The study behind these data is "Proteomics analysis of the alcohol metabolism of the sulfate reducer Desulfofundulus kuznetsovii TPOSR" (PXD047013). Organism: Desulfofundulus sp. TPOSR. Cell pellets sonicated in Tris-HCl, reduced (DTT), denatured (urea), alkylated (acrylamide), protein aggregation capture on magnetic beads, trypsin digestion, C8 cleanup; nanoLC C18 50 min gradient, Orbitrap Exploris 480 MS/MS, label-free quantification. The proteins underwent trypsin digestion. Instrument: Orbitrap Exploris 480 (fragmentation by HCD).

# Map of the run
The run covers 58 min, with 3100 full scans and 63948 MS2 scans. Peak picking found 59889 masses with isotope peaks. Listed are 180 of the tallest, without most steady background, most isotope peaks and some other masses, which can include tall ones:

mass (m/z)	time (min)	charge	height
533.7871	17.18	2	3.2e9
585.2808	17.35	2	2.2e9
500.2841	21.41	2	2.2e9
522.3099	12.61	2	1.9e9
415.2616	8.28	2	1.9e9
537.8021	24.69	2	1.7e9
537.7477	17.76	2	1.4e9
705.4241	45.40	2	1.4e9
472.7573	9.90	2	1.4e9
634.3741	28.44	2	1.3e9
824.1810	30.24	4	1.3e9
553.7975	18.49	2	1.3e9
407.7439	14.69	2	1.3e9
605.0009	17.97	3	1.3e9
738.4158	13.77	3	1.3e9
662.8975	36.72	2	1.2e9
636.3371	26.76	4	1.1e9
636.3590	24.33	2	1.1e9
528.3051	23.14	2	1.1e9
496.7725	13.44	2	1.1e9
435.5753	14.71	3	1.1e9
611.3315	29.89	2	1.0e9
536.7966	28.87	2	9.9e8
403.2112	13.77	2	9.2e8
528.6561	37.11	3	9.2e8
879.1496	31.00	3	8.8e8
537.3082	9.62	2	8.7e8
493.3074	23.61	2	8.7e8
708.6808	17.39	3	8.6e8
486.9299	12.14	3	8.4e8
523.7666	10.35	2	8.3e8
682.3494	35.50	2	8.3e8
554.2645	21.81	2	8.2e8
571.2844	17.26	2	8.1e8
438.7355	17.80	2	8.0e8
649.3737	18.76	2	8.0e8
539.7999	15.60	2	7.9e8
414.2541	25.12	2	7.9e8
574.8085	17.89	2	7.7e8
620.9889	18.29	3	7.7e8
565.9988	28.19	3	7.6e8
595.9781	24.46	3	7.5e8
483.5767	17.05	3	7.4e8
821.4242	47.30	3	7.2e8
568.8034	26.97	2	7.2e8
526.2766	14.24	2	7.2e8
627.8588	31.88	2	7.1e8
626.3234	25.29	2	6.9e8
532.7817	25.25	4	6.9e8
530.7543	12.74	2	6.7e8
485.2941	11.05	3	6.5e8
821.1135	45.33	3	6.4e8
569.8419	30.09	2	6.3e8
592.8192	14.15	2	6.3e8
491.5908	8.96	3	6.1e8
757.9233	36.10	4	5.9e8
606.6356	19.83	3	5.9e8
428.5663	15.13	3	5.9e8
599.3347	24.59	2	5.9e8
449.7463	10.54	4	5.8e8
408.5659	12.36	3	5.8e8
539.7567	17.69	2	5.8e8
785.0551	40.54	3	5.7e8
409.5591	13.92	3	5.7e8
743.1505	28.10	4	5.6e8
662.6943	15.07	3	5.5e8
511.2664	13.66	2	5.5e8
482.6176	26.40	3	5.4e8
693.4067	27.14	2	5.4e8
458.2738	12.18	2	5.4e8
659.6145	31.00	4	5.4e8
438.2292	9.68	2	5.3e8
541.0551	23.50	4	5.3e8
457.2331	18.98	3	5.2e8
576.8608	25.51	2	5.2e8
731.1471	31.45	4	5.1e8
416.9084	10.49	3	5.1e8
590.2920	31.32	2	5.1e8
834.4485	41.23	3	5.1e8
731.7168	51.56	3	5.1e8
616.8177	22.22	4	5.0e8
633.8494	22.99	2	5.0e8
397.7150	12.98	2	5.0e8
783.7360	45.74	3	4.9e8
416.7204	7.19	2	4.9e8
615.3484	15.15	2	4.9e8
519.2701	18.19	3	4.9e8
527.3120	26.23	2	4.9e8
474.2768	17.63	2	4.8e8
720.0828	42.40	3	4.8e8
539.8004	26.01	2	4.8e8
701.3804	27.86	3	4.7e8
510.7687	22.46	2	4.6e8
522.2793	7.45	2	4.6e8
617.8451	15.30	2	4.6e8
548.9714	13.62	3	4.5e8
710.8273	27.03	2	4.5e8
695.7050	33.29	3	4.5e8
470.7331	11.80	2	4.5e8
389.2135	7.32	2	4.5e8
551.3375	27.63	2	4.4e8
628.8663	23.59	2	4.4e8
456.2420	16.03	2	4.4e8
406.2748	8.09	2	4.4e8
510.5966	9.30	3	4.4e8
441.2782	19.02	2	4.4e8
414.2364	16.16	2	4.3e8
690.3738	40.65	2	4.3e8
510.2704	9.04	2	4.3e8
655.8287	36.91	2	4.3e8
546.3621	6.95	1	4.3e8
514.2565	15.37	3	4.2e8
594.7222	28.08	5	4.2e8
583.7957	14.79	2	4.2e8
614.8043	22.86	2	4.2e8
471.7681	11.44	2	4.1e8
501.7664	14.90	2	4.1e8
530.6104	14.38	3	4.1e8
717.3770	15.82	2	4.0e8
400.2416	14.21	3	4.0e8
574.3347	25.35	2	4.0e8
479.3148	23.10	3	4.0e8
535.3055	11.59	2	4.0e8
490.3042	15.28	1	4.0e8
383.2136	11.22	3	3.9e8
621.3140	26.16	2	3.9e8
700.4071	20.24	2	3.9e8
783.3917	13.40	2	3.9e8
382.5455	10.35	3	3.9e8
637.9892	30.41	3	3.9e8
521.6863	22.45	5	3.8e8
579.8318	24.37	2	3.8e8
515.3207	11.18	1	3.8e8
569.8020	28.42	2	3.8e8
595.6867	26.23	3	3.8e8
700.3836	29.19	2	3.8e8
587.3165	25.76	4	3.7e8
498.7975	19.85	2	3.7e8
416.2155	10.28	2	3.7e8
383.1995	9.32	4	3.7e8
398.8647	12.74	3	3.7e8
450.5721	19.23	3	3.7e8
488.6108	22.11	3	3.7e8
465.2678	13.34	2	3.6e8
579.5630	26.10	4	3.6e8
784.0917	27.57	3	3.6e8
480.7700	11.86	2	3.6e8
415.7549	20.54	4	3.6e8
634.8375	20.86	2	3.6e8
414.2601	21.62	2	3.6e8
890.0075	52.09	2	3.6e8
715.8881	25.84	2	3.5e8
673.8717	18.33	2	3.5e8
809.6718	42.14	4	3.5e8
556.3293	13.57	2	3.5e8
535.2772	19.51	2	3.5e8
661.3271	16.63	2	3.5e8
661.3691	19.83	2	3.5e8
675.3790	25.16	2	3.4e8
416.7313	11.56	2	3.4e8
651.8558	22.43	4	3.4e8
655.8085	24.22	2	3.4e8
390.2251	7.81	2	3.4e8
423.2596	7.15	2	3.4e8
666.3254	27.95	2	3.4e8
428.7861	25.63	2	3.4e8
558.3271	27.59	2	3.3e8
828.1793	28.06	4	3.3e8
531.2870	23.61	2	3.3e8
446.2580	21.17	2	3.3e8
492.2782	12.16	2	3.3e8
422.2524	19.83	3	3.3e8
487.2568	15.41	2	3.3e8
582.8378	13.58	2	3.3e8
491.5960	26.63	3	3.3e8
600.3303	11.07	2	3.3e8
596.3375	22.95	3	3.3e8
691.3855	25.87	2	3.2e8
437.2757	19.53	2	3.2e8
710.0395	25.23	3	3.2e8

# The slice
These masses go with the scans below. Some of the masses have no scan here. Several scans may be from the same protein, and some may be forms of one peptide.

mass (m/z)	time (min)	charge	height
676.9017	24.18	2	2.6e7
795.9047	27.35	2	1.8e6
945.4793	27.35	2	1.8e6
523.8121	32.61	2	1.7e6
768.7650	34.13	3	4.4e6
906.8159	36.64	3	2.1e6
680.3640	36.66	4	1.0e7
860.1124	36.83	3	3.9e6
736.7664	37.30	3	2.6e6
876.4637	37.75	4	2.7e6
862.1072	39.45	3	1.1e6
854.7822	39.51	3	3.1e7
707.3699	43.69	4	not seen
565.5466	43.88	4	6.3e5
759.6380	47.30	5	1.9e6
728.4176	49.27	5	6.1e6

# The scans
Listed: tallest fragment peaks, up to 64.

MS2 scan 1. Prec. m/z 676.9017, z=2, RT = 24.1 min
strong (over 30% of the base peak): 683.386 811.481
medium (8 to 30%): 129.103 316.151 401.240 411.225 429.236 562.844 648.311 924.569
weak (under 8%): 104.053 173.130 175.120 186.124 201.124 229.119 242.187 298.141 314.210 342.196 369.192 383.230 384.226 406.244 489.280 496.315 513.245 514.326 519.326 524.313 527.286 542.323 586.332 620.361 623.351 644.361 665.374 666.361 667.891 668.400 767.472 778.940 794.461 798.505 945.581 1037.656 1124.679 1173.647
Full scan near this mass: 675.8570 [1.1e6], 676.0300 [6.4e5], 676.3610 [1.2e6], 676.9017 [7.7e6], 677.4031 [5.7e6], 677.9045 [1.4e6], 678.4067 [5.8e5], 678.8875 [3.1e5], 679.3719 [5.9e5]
Ion assignments: 175.120 is y1, 201.124 is a2, 229.119 is b2, 242.187 is internal IK, 298.141 is b3-H2O, 314.210 is internal SLI, 316.151 is b3, 342.196 is y7²⁺, 401.240 is a4, 406.244 is y8²⁺, 411.225 is b4-H2O, 429.236 is b4, 489.280 is y5, 514.326 is a5, 519.326 is y10²⁺, 524.313 is b5-H2O, 542.323 is b5, 562.844 is y11²⁺, 586.332 is y6, 620.361 is y12²⁺, 665.374 is y7-H2O, 666.361 is y7-NH3, 667.891 is precursor-H2O²⁺, 683.386 is y7, 767.472 is b7, 794.461 is y8-NH3, 811.481 is y8, 924.569 is y9, 1037.656 is y10, 1124.679 is y11
ID: LDSLIKPPGSLGR
Confidence: 0.99
Protein: Nicotinate-nucleotide--dimethylbenzimidazole phosphoribosyltransferase (cobT, A0A1M6EZJ1, Desulfofundulus thermosubterraneus)

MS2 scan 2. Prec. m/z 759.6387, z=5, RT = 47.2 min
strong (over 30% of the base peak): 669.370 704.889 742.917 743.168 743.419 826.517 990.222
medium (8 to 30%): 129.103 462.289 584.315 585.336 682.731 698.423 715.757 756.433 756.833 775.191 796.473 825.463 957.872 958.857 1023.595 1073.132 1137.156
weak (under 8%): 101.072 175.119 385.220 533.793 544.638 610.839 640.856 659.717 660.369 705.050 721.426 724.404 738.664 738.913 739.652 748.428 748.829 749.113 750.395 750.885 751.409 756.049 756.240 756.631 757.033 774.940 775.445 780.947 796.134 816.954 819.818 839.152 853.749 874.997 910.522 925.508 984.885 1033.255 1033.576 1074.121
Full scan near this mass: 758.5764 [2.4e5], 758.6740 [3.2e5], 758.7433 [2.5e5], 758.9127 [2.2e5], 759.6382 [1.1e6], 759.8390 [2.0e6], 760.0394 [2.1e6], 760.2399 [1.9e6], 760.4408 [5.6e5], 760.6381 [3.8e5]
Ion assignments: 101.072 is immonium Q, 175.119 is y1, 385.220 is b3, 462.289 is b8²⁺, 533.793 is y10²⁺, 584.315 is y11²⁺, 585.336 is b5, 640.856 is y12²⁺, 660.369 is y13-H2O²⁺, 669.370 is y13²⁺, 682.731 is b19³⁺, 698.423 is b6, 704.889 is y14²⁺, 715.757 is b20³⁺, 756.240 is precursor-NH3⁵⁺, 796.134 is b22³⁺, 796.473 is b22³⁺+i, 816.954 is y16-NH3²⁺, 819.818 is b23³⁺, 825.463 is y16²⁺, 826.517 is b7, 874.997 is y17²⁺, 910.522 is y18²⁺, 925.508 is y27³⁺, 957.872 is y28³⁺, 990.222 is y29³⁺, 1023.595 is b19²⁺, 1073.132 is b20²⁺, 1137.156 is b21²⁺
ID: RLDSLIKPPGSLGRLEELAVQLAGITGNPRPVVGDR
Confidence: 0.90
Protein: Nicotinate-nucleotide--dimethylbenzimidazole phosphoribosyltransferase (cobT, A0A1M6EZJ1, Desulfofundulus thermosubterraneus)

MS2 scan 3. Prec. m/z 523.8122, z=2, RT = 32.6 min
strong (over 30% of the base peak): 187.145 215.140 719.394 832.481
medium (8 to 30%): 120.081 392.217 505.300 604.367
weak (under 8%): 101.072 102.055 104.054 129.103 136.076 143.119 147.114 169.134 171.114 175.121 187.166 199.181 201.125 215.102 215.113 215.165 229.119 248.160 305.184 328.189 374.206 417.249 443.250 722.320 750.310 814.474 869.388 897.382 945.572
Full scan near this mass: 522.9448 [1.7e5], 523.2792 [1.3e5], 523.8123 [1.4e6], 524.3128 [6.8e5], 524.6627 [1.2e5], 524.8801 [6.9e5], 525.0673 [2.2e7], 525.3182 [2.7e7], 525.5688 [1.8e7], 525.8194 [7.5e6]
Ion assignments: 129.103 is y1-H2O, 147.114 is y1, 187.145 is a2, 201.125 is internal IS, 215.102 is internal DV, 215.140 is b2, 229.119 is internal LD, 248.160 is y2, 305.184 is y3, 328.189 is internal LDV, 374.206 is y4-H2O, 392.217 is y4, 443.250 is b4, 505.300 is y5, 604.367 is y6, 719.394 is y7, 814.474 is y8-H2O, 832.481 is y8, 945.572 is y9
ID: TLLDVISGTK
Confidence: 0.99
Protein: RNA polymerase sporulation sigma factor SigH (sigH, A0A6N7IPI5, Desulfofundulus thermobenzoicus)

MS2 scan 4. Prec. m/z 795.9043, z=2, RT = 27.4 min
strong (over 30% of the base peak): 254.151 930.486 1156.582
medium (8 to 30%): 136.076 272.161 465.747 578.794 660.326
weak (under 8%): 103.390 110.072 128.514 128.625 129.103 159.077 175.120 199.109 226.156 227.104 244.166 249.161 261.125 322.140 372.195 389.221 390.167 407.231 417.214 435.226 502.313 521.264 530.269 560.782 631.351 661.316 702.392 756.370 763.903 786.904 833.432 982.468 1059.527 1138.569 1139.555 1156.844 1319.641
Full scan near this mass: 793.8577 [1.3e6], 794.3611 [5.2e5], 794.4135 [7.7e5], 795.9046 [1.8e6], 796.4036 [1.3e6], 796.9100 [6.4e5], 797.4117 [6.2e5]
Ion assignments: 136.076 is immonium Y, 159.077 is b2, 175.120 is y1, 199.109 is internal PE-CO, 227.104 is internal PE, 244.166 is a3, 254.151 is b3-H2O, 261.125 is internal YP, 272.161 is b3, 390.167 is internal YPE, 407.231 is a4, 435.226 is b4, 465.747 is y8²⁺, 502.313 is y4, 521.264 is y9-H2O²⁺, 530.269 is y9²⁺, 578.794 is y10²⁺, 631.351 is y5, 660.326 is y11²⁺, 661.316 is b6, 702.392 is y6, 786.904 is precursor-H2O²⁺, 833.432 is y7, 930.486 is y8, 1059.527 is y9, 1138.569 is y10-H2O, 1139.555 is y10-NH3, 1156.582 is y10, 1319.641 is y11
ID: GTLYPEPMAEAQKR
Confidence: 0.99
Protein: Nicotinate-nucleotide--dimethylbenzimidazole phosphoribosyltransferase (cobT, A0A1M6EZJ1, Desulfofundulus thermosubterraneus)

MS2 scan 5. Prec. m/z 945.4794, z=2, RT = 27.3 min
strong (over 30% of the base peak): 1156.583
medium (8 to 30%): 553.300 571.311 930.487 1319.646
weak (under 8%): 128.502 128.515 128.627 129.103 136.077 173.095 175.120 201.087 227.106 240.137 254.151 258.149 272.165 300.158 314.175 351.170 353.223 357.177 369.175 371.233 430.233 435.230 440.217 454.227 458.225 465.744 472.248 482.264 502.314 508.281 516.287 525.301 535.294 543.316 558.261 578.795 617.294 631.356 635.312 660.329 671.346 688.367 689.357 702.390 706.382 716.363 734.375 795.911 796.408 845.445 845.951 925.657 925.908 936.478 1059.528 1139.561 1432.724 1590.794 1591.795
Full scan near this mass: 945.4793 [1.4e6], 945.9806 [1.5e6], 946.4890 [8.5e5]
Relative to scan 4, this peptide measures about 299.15 Da heavier. The two peak together, so the shorter may have broken off the longer in the ion source. Recurring here: scan 4's y6, y8, y8²⁺, y9, y10, y10²⁺, y11 and y11²⁺. Shifted by that mass: scan 4's b2 to 458.225 (b5 here), b3 to 571.311 (b6 here), b4 to 734.375 (b7 here).
Ion assignments: 136.077 is immonium Y, 173.095 is a2, 175.120 is y1, 201.087 is b2, 272.165 is a3, 300.158 is b3, 357.177 is b4, 371.233 is internal VGTL, 430.233 is a5, 440.217 is b5-H2O, 458.225 is b5, 465.744 is y8²⁺, 502.314 is y4, 543.316 is a6, 553.300 is b6-H2O, 571.311 is b6, 578.795 is y10²⁺, 631.356 is y5, 660.329 is y11²⁺, 702.390 is y6, 706.382 is a7, 716.363 is b7-H2O, 734.375 is b7, 795.911 is y14²⁺, 796.408 is y14²⁺+i, 845.445 is y15²⁺, 845.951 is y15²⁺+i, 930.487 is y8, 936.478 is precursor-H2O²⁺, 1059.528 is y9, 1139.561 is y10-NH3, 1156.583 is y10, 1319.646 is y11, 1432.724 is y12, 1590.794 is y14, 1591.795 is y14+i
ID: AEVGTLYPEPMAEAQKR
Confidence: 0.99
Protein: Nicotinate-nucleotide--dimethylbenzimidazole phosphoribosyltransferase (cobT, A0A1M6EZJ1, Desulfofundulus thermosubterraneus)

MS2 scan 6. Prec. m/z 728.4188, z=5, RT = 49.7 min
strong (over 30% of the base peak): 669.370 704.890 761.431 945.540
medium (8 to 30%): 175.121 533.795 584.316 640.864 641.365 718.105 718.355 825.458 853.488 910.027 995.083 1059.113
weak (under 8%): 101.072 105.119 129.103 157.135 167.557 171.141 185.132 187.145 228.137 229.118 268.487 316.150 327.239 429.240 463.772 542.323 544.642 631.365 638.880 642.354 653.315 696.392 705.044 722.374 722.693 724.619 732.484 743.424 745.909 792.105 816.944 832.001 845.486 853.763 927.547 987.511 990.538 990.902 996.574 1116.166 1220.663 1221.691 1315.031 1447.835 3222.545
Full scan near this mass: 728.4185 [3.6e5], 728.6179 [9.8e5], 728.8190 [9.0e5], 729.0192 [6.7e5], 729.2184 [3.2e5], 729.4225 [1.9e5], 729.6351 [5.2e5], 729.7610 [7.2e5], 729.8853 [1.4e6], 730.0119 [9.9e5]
Relative to scan 2, the neutral mass is about 156.10 Da lighter. Recurring here: that scan's y1, y10²⁺, y11²⁺, y12²⁺, y13²⁺, y14²⁺ and y16²⁺. Moved by the same mass, divided by the ion's charge: scan 2's b3 to 229.118 (b2 here), b5 to 429.240 (b4 here), b6 to 542.323 (b5 here), b19²⁺ to 945.540 (b18²⁺ here), b20²⁺ to 995.083 (b19²⁺ here).
Ion assignments: 101.072 is immonium Q, 175.121 is y1, 228.137 is internal VQ, 229.118 is b2, 316.150 is b3, 429.240 is b4, 533.795 is y10²⁺, 542.323 is b5, 584.316 is y11²⁺, 640.864 is y12²⁺, 641.365 is y12²⁺+i, 642.354 is y6, 669.370 is y13²⁺, 704.890 is y14²⁺, 761.431 is y15²⁺, 816.944 is y16-NH3²⁺, 825.458 is y16²⁺, 853.488 is b16²⁺, 910.027 is b17²⁺, 945.540 is b18²⁺, 995.083 is b19²⁺, 1059.113 is b20²⁺, 1221.691 is y23-H2O²⁺, 1447.835 is b14
ID: LDSLIKPPGSLGRLEELAVQLAGITGNPRPVVGDR
Confidence: 0.99
Protein: Nicotinate-nucleotide--dimethylbenzimidazole phosphoribosyltransferase (cobT, A0A1M6EZJ1, Desulfofundulus thermosubterraneus)

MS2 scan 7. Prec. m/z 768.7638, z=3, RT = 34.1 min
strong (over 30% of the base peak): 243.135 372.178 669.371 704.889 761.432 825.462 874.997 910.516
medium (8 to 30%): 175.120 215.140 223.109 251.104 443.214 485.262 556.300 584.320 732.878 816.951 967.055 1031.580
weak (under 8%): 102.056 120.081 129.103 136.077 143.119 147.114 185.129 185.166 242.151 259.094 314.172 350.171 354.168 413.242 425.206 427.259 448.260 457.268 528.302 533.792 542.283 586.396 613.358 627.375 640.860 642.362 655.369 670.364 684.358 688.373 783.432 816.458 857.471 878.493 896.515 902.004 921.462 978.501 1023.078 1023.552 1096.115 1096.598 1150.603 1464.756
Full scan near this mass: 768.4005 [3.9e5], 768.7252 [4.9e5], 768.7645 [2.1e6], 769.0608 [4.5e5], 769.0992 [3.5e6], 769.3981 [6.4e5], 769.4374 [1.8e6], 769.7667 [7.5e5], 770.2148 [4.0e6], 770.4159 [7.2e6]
Against scan 6, this peptide measures about 1333.79 Da lighter. Recurring here: scan 6's y6, y10²⁺, y11²⁺, y12²⁺, y13²⁺, y14²⁺, y15²⁺ and y16²⁺.
Ion assignments: 102.056 is immonium E, 175.120 is y1, 185.129 is internal LA, 215.140 is a2, 242.151 is internal QL, 243.135 is b2, 259.094 is internal EE, 314.172 is internal ELA, 354.168 is b3-H2O, 372.178 is b3, 413.242 is internal ELAV, 443.214 is internal EELA, 448.260 is y8²⁺, 457.268 is a4, 485.262 is b4, 528.302 is a5, 533.792 is y10²⁺, 556.300 is b5, 584.320 is y11²⁺, 627.375 is a6, 640.860 is y12²⁺, 642.362 is y6, 655.369 is b6, 669.371 is y13²⁺, 704.889 is y14²⁺, 761.432 is y15²⁺, 783.432 is b7, 816.458 is y16-H2O²⁺, 816.951 is y16-NH3²⁺, 825.462 is y16²⁺, 874.997 is y17²⁺, 896.515 is b8, 902.004 is y18-NH3²⁺, 910.516 is y18²⁺, 967.055 is y19²⁺, 1031.580 is y20²⁺, 1150.603 is y11-NH3
ID: LEELAVQLAGITGNPRPVVGDR
Confidence: 0.99
Protein: Nicotinate-nucleotide--dimethylbenzimidazole phosphoribosyltransferase (cobT, A0A1M6EZJ1, Desulfofundulus thermosubterraneus)

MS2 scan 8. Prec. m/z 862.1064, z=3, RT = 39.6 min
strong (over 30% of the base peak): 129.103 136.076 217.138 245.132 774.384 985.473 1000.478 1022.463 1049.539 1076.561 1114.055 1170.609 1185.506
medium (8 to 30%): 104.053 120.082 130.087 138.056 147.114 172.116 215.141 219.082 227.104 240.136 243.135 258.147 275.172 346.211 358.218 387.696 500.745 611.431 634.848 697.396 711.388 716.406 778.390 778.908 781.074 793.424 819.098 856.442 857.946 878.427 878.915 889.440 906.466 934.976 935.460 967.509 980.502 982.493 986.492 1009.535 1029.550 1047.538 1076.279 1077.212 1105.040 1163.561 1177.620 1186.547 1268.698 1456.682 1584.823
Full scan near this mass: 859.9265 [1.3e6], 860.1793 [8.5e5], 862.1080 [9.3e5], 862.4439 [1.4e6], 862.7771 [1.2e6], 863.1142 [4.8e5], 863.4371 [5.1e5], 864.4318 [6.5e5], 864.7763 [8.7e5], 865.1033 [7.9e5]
Ion assignments: none
ID: no reliable match

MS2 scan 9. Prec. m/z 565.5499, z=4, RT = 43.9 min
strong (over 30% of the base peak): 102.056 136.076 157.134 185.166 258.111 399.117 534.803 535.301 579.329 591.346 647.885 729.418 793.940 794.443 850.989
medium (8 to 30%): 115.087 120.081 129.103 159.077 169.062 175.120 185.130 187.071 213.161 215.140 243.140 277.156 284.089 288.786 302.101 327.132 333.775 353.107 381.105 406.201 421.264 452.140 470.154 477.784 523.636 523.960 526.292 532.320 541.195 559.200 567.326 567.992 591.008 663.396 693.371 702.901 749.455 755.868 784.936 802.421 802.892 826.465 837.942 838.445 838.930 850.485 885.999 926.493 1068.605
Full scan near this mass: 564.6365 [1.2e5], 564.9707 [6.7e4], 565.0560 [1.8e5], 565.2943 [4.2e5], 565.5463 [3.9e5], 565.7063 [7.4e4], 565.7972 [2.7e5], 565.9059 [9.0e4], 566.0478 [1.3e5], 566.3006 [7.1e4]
Ion assignments: 102.056 is a1, 120.081 is immonium F, 136.076 is immonium Y, 157.134 is internal AL-CO, 159.077 is a2, 169.062 is b2-H2O, 175.120 is y1, 185.130 is internal AL, 187.071 is b2, 258.111 is internal DAA, 277.156 is internal YL, 284.089 is b3-H2O, 302.101 is b3, 399.117 is b4-H2O, 406.201 is internal LEY, 421.264 is y3, 470.154 is b5-H2O, 477.784 is y7²⁺, 526.292 is y8-NH3²⁺, 534.803 is y8²⁺, 535.301 is y4, 541.195 is b6-H2O, 559.200 is b6, 567.326 is y13³⁺, 591.008 is y14³⁺, 591.346 is y9²⁺, 647.885 is y10²⁺, 663.396 is y5, 729.418 is y11²⁺, 784.936 is y12-H2O²⁺, 793.940 is y12²⁺, 794.443 is y12²⁺+i, 826.465 is y6, 850.485 is y13²⁺, 850.989 is y13²⁺+i, 885.999 is y14²⁺, 1068.605 is y8
ID: EGDDAALEYLINKYKNFVR at M+1
Confidence: 0.40
Other contenders: EGDN[Deamidated]AALEYLINKYKNFVR at M+1 [0.40]; EGDNAALEYLINKYKNFVR at M+2 [0.05]
Protein: RNA polymerase, sigma 30 subunit, SigH (SAMN02745219_01614, A0A1M6G3L6, Desulfofundulus thermosubterraneus), if the peptide is right

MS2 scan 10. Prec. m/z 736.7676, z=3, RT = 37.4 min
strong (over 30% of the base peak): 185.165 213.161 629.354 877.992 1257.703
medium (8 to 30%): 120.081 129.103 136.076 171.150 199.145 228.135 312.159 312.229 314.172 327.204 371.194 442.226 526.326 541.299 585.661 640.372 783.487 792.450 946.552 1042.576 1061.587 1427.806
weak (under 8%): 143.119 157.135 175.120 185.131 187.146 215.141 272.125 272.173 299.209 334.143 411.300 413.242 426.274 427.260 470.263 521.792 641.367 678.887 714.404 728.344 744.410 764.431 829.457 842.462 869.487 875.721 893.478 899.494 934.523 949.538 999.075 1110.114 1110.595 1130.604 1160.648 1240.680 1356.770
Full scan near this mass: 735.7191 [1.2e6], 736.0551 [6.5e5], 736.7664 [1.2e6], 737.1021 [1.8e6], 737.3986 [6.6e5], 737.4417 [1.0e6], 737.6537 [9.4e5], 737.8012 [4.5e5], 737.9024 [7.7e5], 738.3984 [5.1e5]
Ion assignments: 129.103 is y1-H2O, 136.076 is immonium Y, 171.150 is internal VV-CO, 185.165 is a2, 199.145 is internal VV, 213.161 is b2, 228.135 is internal LN, 272.125 is internal DVG, 312.159 is internal PVD, 312.229 is b3, 314.172 is internal VVD, 327.204 is internal VLN, 371.194 is internal VDVG, 411.300 is b4, 413.242 is internal VVVD, 526.326 is b5, 629.354 is y11²⁺, 678.887 is y12²⁺, 714.404 is y13²⁺, 783.487 is y7, 792.450 is y15²⁺, 899.494 is y17²⁺, 946.552 is y8, 1061.587 is y9, 1160.648 is y10, 1240.680 is y11-NH3, 1257.703 is y11, 1356.770 is y12, 1427.806 is y13
ID: LVVVDVGVAVPVDYPGVLNRK
Confidence: 0.99
Protein: Nicotinate-nucleotide--dimethylbenzimidazole phosphoribosyltransferase (cobT, A0A1M6EZJ1, Desulfofundulus thermosubterraneus)

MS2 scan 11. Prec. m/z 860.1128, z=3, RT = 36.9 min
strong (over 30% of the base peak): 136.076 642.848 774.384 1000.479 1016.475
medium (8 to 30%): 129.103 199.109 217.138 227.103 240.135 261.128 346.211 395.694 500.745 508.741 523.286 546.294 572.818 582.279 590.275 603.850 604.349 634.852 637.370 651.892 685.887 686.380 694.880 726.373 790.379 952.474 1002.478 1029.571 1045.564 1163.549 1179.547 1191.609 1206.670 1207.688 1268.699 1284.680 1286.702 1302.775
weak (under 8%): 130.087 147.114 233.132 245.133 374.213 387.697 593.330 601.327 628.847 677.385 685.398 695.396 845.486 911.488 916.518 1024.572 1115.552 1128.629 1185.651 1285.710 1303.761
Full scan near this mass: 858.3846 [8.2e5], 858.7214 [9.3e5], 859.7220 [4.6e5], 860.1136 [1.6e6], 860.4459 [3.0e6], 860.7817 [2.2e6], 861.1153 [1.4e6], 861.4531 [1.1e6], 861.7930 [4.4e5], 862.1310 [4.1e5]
Ion assignments: 129.103 is y1-H2O, 130.087 is y1-NH3, 136.076 is immonium Y, 147.114 is y1, 199.109 is internal PE-CO, 227.103 is internal PE, 233.132 is a2, 261.128 is b2, 346.211 is y3, 374.213 is b3, 387.697 is y7²⁺, 500.745 is y9²⁺, 523.286 is b9²⁺, 546.294 is y5, 572.818 is b10²⁺, 582.279 is y10²⁺, 601.327 is b11²⁺, 642.848 is b12-H2O²⁺, 774.384 is y7, 845.486 is b7, 916.518 is b8, 1000.479 is y9, 1045.564 is b9, 1163.549 is y10
ID: M[Oxidation]LLEKTIAEVGTLYPEPMAEAQK
Confidence: 0.98
Protein: Nicotinate-nucleotide--dimethylbenzimidazole phosphoribosyltransferase (cobT, A0A1M6EZJ1, Desulfofundulus thermosubterraneus)

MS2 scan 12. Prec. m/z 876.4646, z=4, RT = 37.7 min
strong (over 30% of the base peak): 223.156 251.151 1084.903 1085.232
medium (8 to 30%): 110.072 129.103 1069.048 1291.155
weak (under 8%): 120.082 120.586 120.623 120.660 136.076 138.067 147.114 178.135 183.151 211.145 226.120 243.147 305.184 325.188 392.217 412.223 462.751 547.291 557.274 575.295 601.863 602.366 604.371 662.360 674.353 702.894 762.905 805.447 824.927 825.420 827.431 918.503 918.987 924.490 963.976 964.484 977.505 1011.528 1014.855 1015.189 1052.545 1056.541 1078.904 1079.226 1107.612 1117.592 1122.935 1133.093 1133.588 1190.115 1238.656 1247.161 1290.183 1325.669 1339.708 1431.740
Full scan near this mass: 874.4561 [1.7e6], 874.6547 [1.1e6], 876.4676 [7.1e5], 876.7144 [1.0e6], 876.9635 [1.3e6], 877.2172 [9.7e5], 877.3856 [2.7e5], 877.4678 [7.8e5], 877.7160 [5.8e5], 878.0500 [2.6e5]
Compared with scan 3, this peptide measures about 2456.22 Da heavier. The peaks in common include that scan's y1, y3, y4 and y6.
Ion assignments: 110.072 is immonium H, 129.103 is y1-H2O, 136.076 is immonium Y, 147.114 is y1, 183.151 is internal IP-CO, 211.145 is internal IP, 223.156 is a2, 243.147 is internal NK, 251.151 is b2, 305.184 is y3, 325.188 is internal PLN, 392.217 is y4, 412.223 is internal PLNS, 462.751 is b8²⁺, 601.863 is y11²⁺, 604.371 is y6, 662.360 is b6, 674.353 is internal PLNSYV, 702.894 is y13²⁺, 824.927 is y15²⁺, 918.987 is b16-H2O²⁺, 924.490 is b8, 963.976 is y17²⁺, 964.484 is y17²⁺+i, 1011.528 is b9, 1014.855 is y27³⁺, 1015.189 is y27³⁺+i, 1052.545 is y28³⁺, 1069.048 is y19²⁺, 1084.903 is y29³⁺, 1085.232 is y29³⁺+i, 1133.093 is y20²⁺, 1133.588 is y20²⁺+i, 1190.115 is y21²⁺, 1238.656 is b11, 1290.183 is y23²⁺, 1339.708 is y24²⁺
ID: HIPLNSYVSLNKPIYDEDSDRTLLDVISGTK
Confidence: 0.99
Protein: RNA polymerase sporulation sigma factor SigH (sigH, A0A6N7IPI5, Desulfofundulus thermobenzoicus)

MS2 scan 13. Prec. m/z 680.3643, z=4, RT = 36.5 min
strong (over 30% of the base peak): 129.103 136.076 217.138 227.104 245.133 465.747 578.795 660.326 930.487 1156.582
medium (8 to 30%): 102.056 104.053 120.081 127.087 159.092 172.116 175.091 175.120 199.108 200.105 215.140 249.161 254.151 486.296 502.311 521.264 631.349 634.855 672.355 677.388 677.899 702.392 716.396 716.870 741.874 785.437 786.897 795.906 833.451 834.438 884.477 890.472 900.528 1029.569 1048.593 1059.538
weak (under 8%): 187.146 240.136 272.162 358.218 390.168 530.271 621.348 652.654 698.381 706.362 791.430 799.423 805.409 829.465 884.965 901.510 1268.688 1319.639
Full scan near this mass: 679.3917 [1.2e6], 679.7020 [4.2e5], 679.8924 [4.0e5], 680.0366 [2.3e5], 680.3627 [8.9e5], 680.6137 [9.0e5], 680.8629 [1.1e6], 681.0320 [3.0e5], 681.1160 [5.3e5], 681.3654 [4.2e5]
Relative to scan 5, the neutral mass is about 828.48 Da heavier. Recurring here: scan 5's y8, y8²⁺, y9, y10, y10²⁺, y11, y11²⁺ and y14²⁺. Shifted by that mass: scan 5's b2 to 1029.569 (b9 here).
Ion assignments: 102.056 is immonium E, 104.053 is immonium M, 136.076 is immonium Y, 175.120 is y1, 187.146 is internal TI-CO, 199.108 is internal PE-CO, 200.105 is internal AQ, 215.140 is internal TI, 217.138 is a2, 227.104 is internal PE, 245.133 is b2, 254.151 is internal GTL-H2O, 272.162 is internal GTL, 358.218 is b3, 390.168 is internal YPE, 465.747 is y8²⁺, 502.311 is y4, 521.264 is y9-H2O²⁺, 530.271 is y9²⁺, 578.795 is y10²⁺, 631.349 is y5, 634.855 is b12-H2O²⁺, 660.326 is y11²⁺, 702.392 is y6, 716.870 is y12²⁺, 786.897 is y14-H2O²⁺, 795.906 is y14²⁺, 900.528 is b8, 930.487 is y8, 1029.569 is b9, 1059.538 is y9, 1156.582 is y10, 1268.688 is b12-H2O, 1319.639 is y11
ID: MLLEKTIAEVGTLYPEPMAEAQKR
Confidence: 0.99
Protein: Nicotinate-nucleotide--dimethylbenzimidazole phosphoribosyltransferase (cobT, A0A1M6EZJ1, Desulfofundulus thermosubterraneus)

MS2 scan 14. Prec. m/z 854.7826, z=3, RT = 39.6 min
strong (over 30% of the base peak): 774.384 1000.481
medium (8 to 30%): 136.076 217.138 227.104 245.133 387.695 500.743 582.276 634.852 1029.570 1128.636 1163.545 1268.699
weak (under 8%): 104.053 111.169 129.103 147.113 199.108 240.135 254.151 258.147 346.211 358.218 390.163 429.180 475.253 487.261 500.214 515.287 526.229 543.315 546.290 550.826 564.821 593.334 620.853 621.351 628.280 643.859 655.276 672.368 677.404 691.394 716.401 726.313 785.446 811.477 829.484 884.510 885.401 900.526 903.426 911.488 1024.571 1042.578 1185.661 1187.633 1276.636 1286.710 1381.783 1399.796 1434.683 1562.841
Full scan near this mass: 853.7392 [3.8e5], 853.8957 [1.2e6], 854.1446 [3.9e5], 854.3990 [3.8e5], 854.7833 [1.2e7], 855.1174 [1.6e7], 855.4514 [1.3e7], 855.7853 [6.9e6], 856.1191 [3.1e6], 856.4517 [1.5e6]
Against scan 11, this peptide measures about 15.99 Da lighter. Recurring here: scan 11's y3, y5, y7, y7²⁺, y9, y9²⁺, y10 and y10²⁺. Moved by the same mass: scan 11's b2 to 245.133, b3 to 358.218, b7 to 829.484, b8 to 900.526, b9 to 1029.570.
Ion assignments: 104.053 is immonium M, 129.103 is y1-H2O, 136.076 is immonium Y, 147.113 is y1, 199.108 is internal PE-CO, 217.138 is a2, 227.104 is internal PE, 245.133 is b2, 258.147 is y2-NH3, 346.211 is y3, 358.218 is b3, 387.695 is y7²⁺, 429.180 is internal EPMA, 475.253 is y4, 487.261 is b4, 500.743 is y9²⁺, 515.287 is b9²⁺, 546.290 is y5, 564.821 is b10²⁺, 582.276 is y10²⁺, 593.334 is b11²⁺, 628.280 is internal PMAEAQ, 634.852 is b12-H2O²⁺, 643.859 is b12²⁺, 655.276 is internal PEPMAE, 691.394 is b13-H2O²⁺, 716.401 is b6, 774.384 is y7, 811.477 is b7-H2O, 829.484 is b7, 900.526 is b8, 903.426 is y8, 1000.481 is y9, 1029.570 is b9, 1128.636 is b10, 1163.545 is y10, 1185.661 is b11, 1268.699 is b12-H2O, 1276.636 is y11, 1286.710 is b12, 1381.783 is b13-H2O, 1399.796 is b13, 1434.683 is y13, 1562.841 is b14
ID: MLLEKTIAEVGTLYPEPMAEAQK
Confidence: 0.99
Protein: Nicotinate-nucleotide--dimethylbenzimidazole phosphoribosyltransferase (cobT, A0A1M6EZJ1, Desulfofundulus thermosubterraneus)

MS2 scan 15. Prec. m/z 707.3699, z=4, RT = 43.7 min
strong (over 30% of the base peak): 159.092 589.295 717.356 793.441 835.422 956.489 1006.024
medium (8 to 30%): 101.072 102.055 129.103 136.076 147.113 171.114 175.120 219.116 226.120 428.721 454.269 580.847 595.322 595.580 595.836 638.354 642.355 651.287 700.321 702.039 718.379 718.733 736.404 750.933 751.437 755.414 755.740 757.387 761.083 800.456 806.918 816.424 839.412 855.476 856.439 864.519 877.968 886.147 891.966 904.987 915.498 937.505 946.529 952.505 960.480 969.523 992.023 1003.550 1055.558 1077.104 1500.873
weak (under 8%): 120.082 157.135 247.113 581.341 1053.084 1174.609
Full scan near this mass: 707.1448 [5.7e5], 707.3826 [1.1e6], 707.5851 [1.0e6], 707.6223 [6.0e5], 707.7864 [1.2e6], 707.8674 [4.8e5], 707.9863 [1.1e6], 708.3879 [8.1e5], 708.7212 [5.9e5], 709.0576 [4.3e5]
Ion assignments: 101.072 is immonium Q, 102.055 is immonium E, 175.120 is y1, 226.120 is b3, 589.295 is y5, 700.321 is y6-NH3, 717.356 is y6, 757.387 is b14²⁺, 806.918 is b15²⁺, 816.424 is y7, 835.422 is b16²⁺, 891.966 is b17²⁺, 915.498 is y8, 956.489 is b18²⁺, 969.523 is y18-NH3²⁺, 1006.024 is b19²⁺, 1055.558 is b20²⁺
ID: GPAMTREEAVRSVEVGIEVVQGEIDR
Confidence: 0.90
Protein: Nicotinate-nucleotide--dimethylbenzimidazole phosphoribosyltransferase (cobT, A0A1M6EZJ1, Desulfofundulus thermosubterraneus)

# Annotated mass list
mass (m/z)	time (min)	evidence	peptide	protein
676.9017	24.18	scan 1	LDSLIKPPGSLGR	cobT
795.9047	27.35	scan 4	GTLYPEPMAEAQKR	cobT
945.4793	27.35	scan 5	AEVGTLYPEPMAEAQKR	cobT
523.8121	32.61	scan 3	TLLDVISGTK	sigH
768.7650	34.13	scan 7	LEELAVQLAGITGNPRPVVGDR	cobT
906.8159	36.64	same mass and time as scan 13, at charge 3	MLLEKTIAEVGTLYPEPMAEAQKR	cobT
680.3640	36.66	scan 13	MLLEKTIAEVGTLYPEPMAEAQKR	cobT
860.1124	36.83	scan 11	M[Oxidation]LLEKTIAEVGTLYPEPMAEAQK	cobT
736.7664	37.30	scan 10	LVVVDVGVAVPVDYPGVLNRK	cobT
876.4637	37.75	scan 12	HIPLNSYVSLNKPIYDEDSDRTLLDVISGTK	sigH
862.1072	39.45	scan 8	unlabelled	-
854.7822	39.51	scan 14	MLLEKTIAEVGTLYPEPMAEAQK	cobT
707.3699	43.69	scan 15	GPAMTREEAVRSVEVGIEVVQGEIDR	cobT
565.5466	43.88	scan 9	EGDDAALEYLINKYKNFVR at M+1 (only a guess)	RNA polymerase, sigma 30 subunit, SigH (A0A1M6G3L6), if the peptide is right
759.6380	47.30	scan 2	RLDSLIKPPGSLGRLEELAVQLAGITGNPRPVVGDR	cobT
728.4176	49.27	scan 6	LDSLIKPPGSLGRLEELAVQLAGITGNPRPVVGDR	cobT

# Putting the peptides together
- Scans 1, 2, 4, 5, 6, 7, 10, 11, 13, 14 and 15: 10 peptides of Nicotinate-nucleotide--dimethylbenzimidazole phosphoribosyltransferase (cobT, A0A1M6EZJ1, Desulfofundulus thermosubterraneus). These scans cover residues 1-59, 108-128 and 139-164 of its 355 residues.
- Scans 3 and 12: 2 peptides of RNA polymerase sporulation sigma factor SigH (sigH, A0A6N7IPI5, Desulfofundulus thermobenzoicus). These scans cover residues 108-138 of its 214 residues.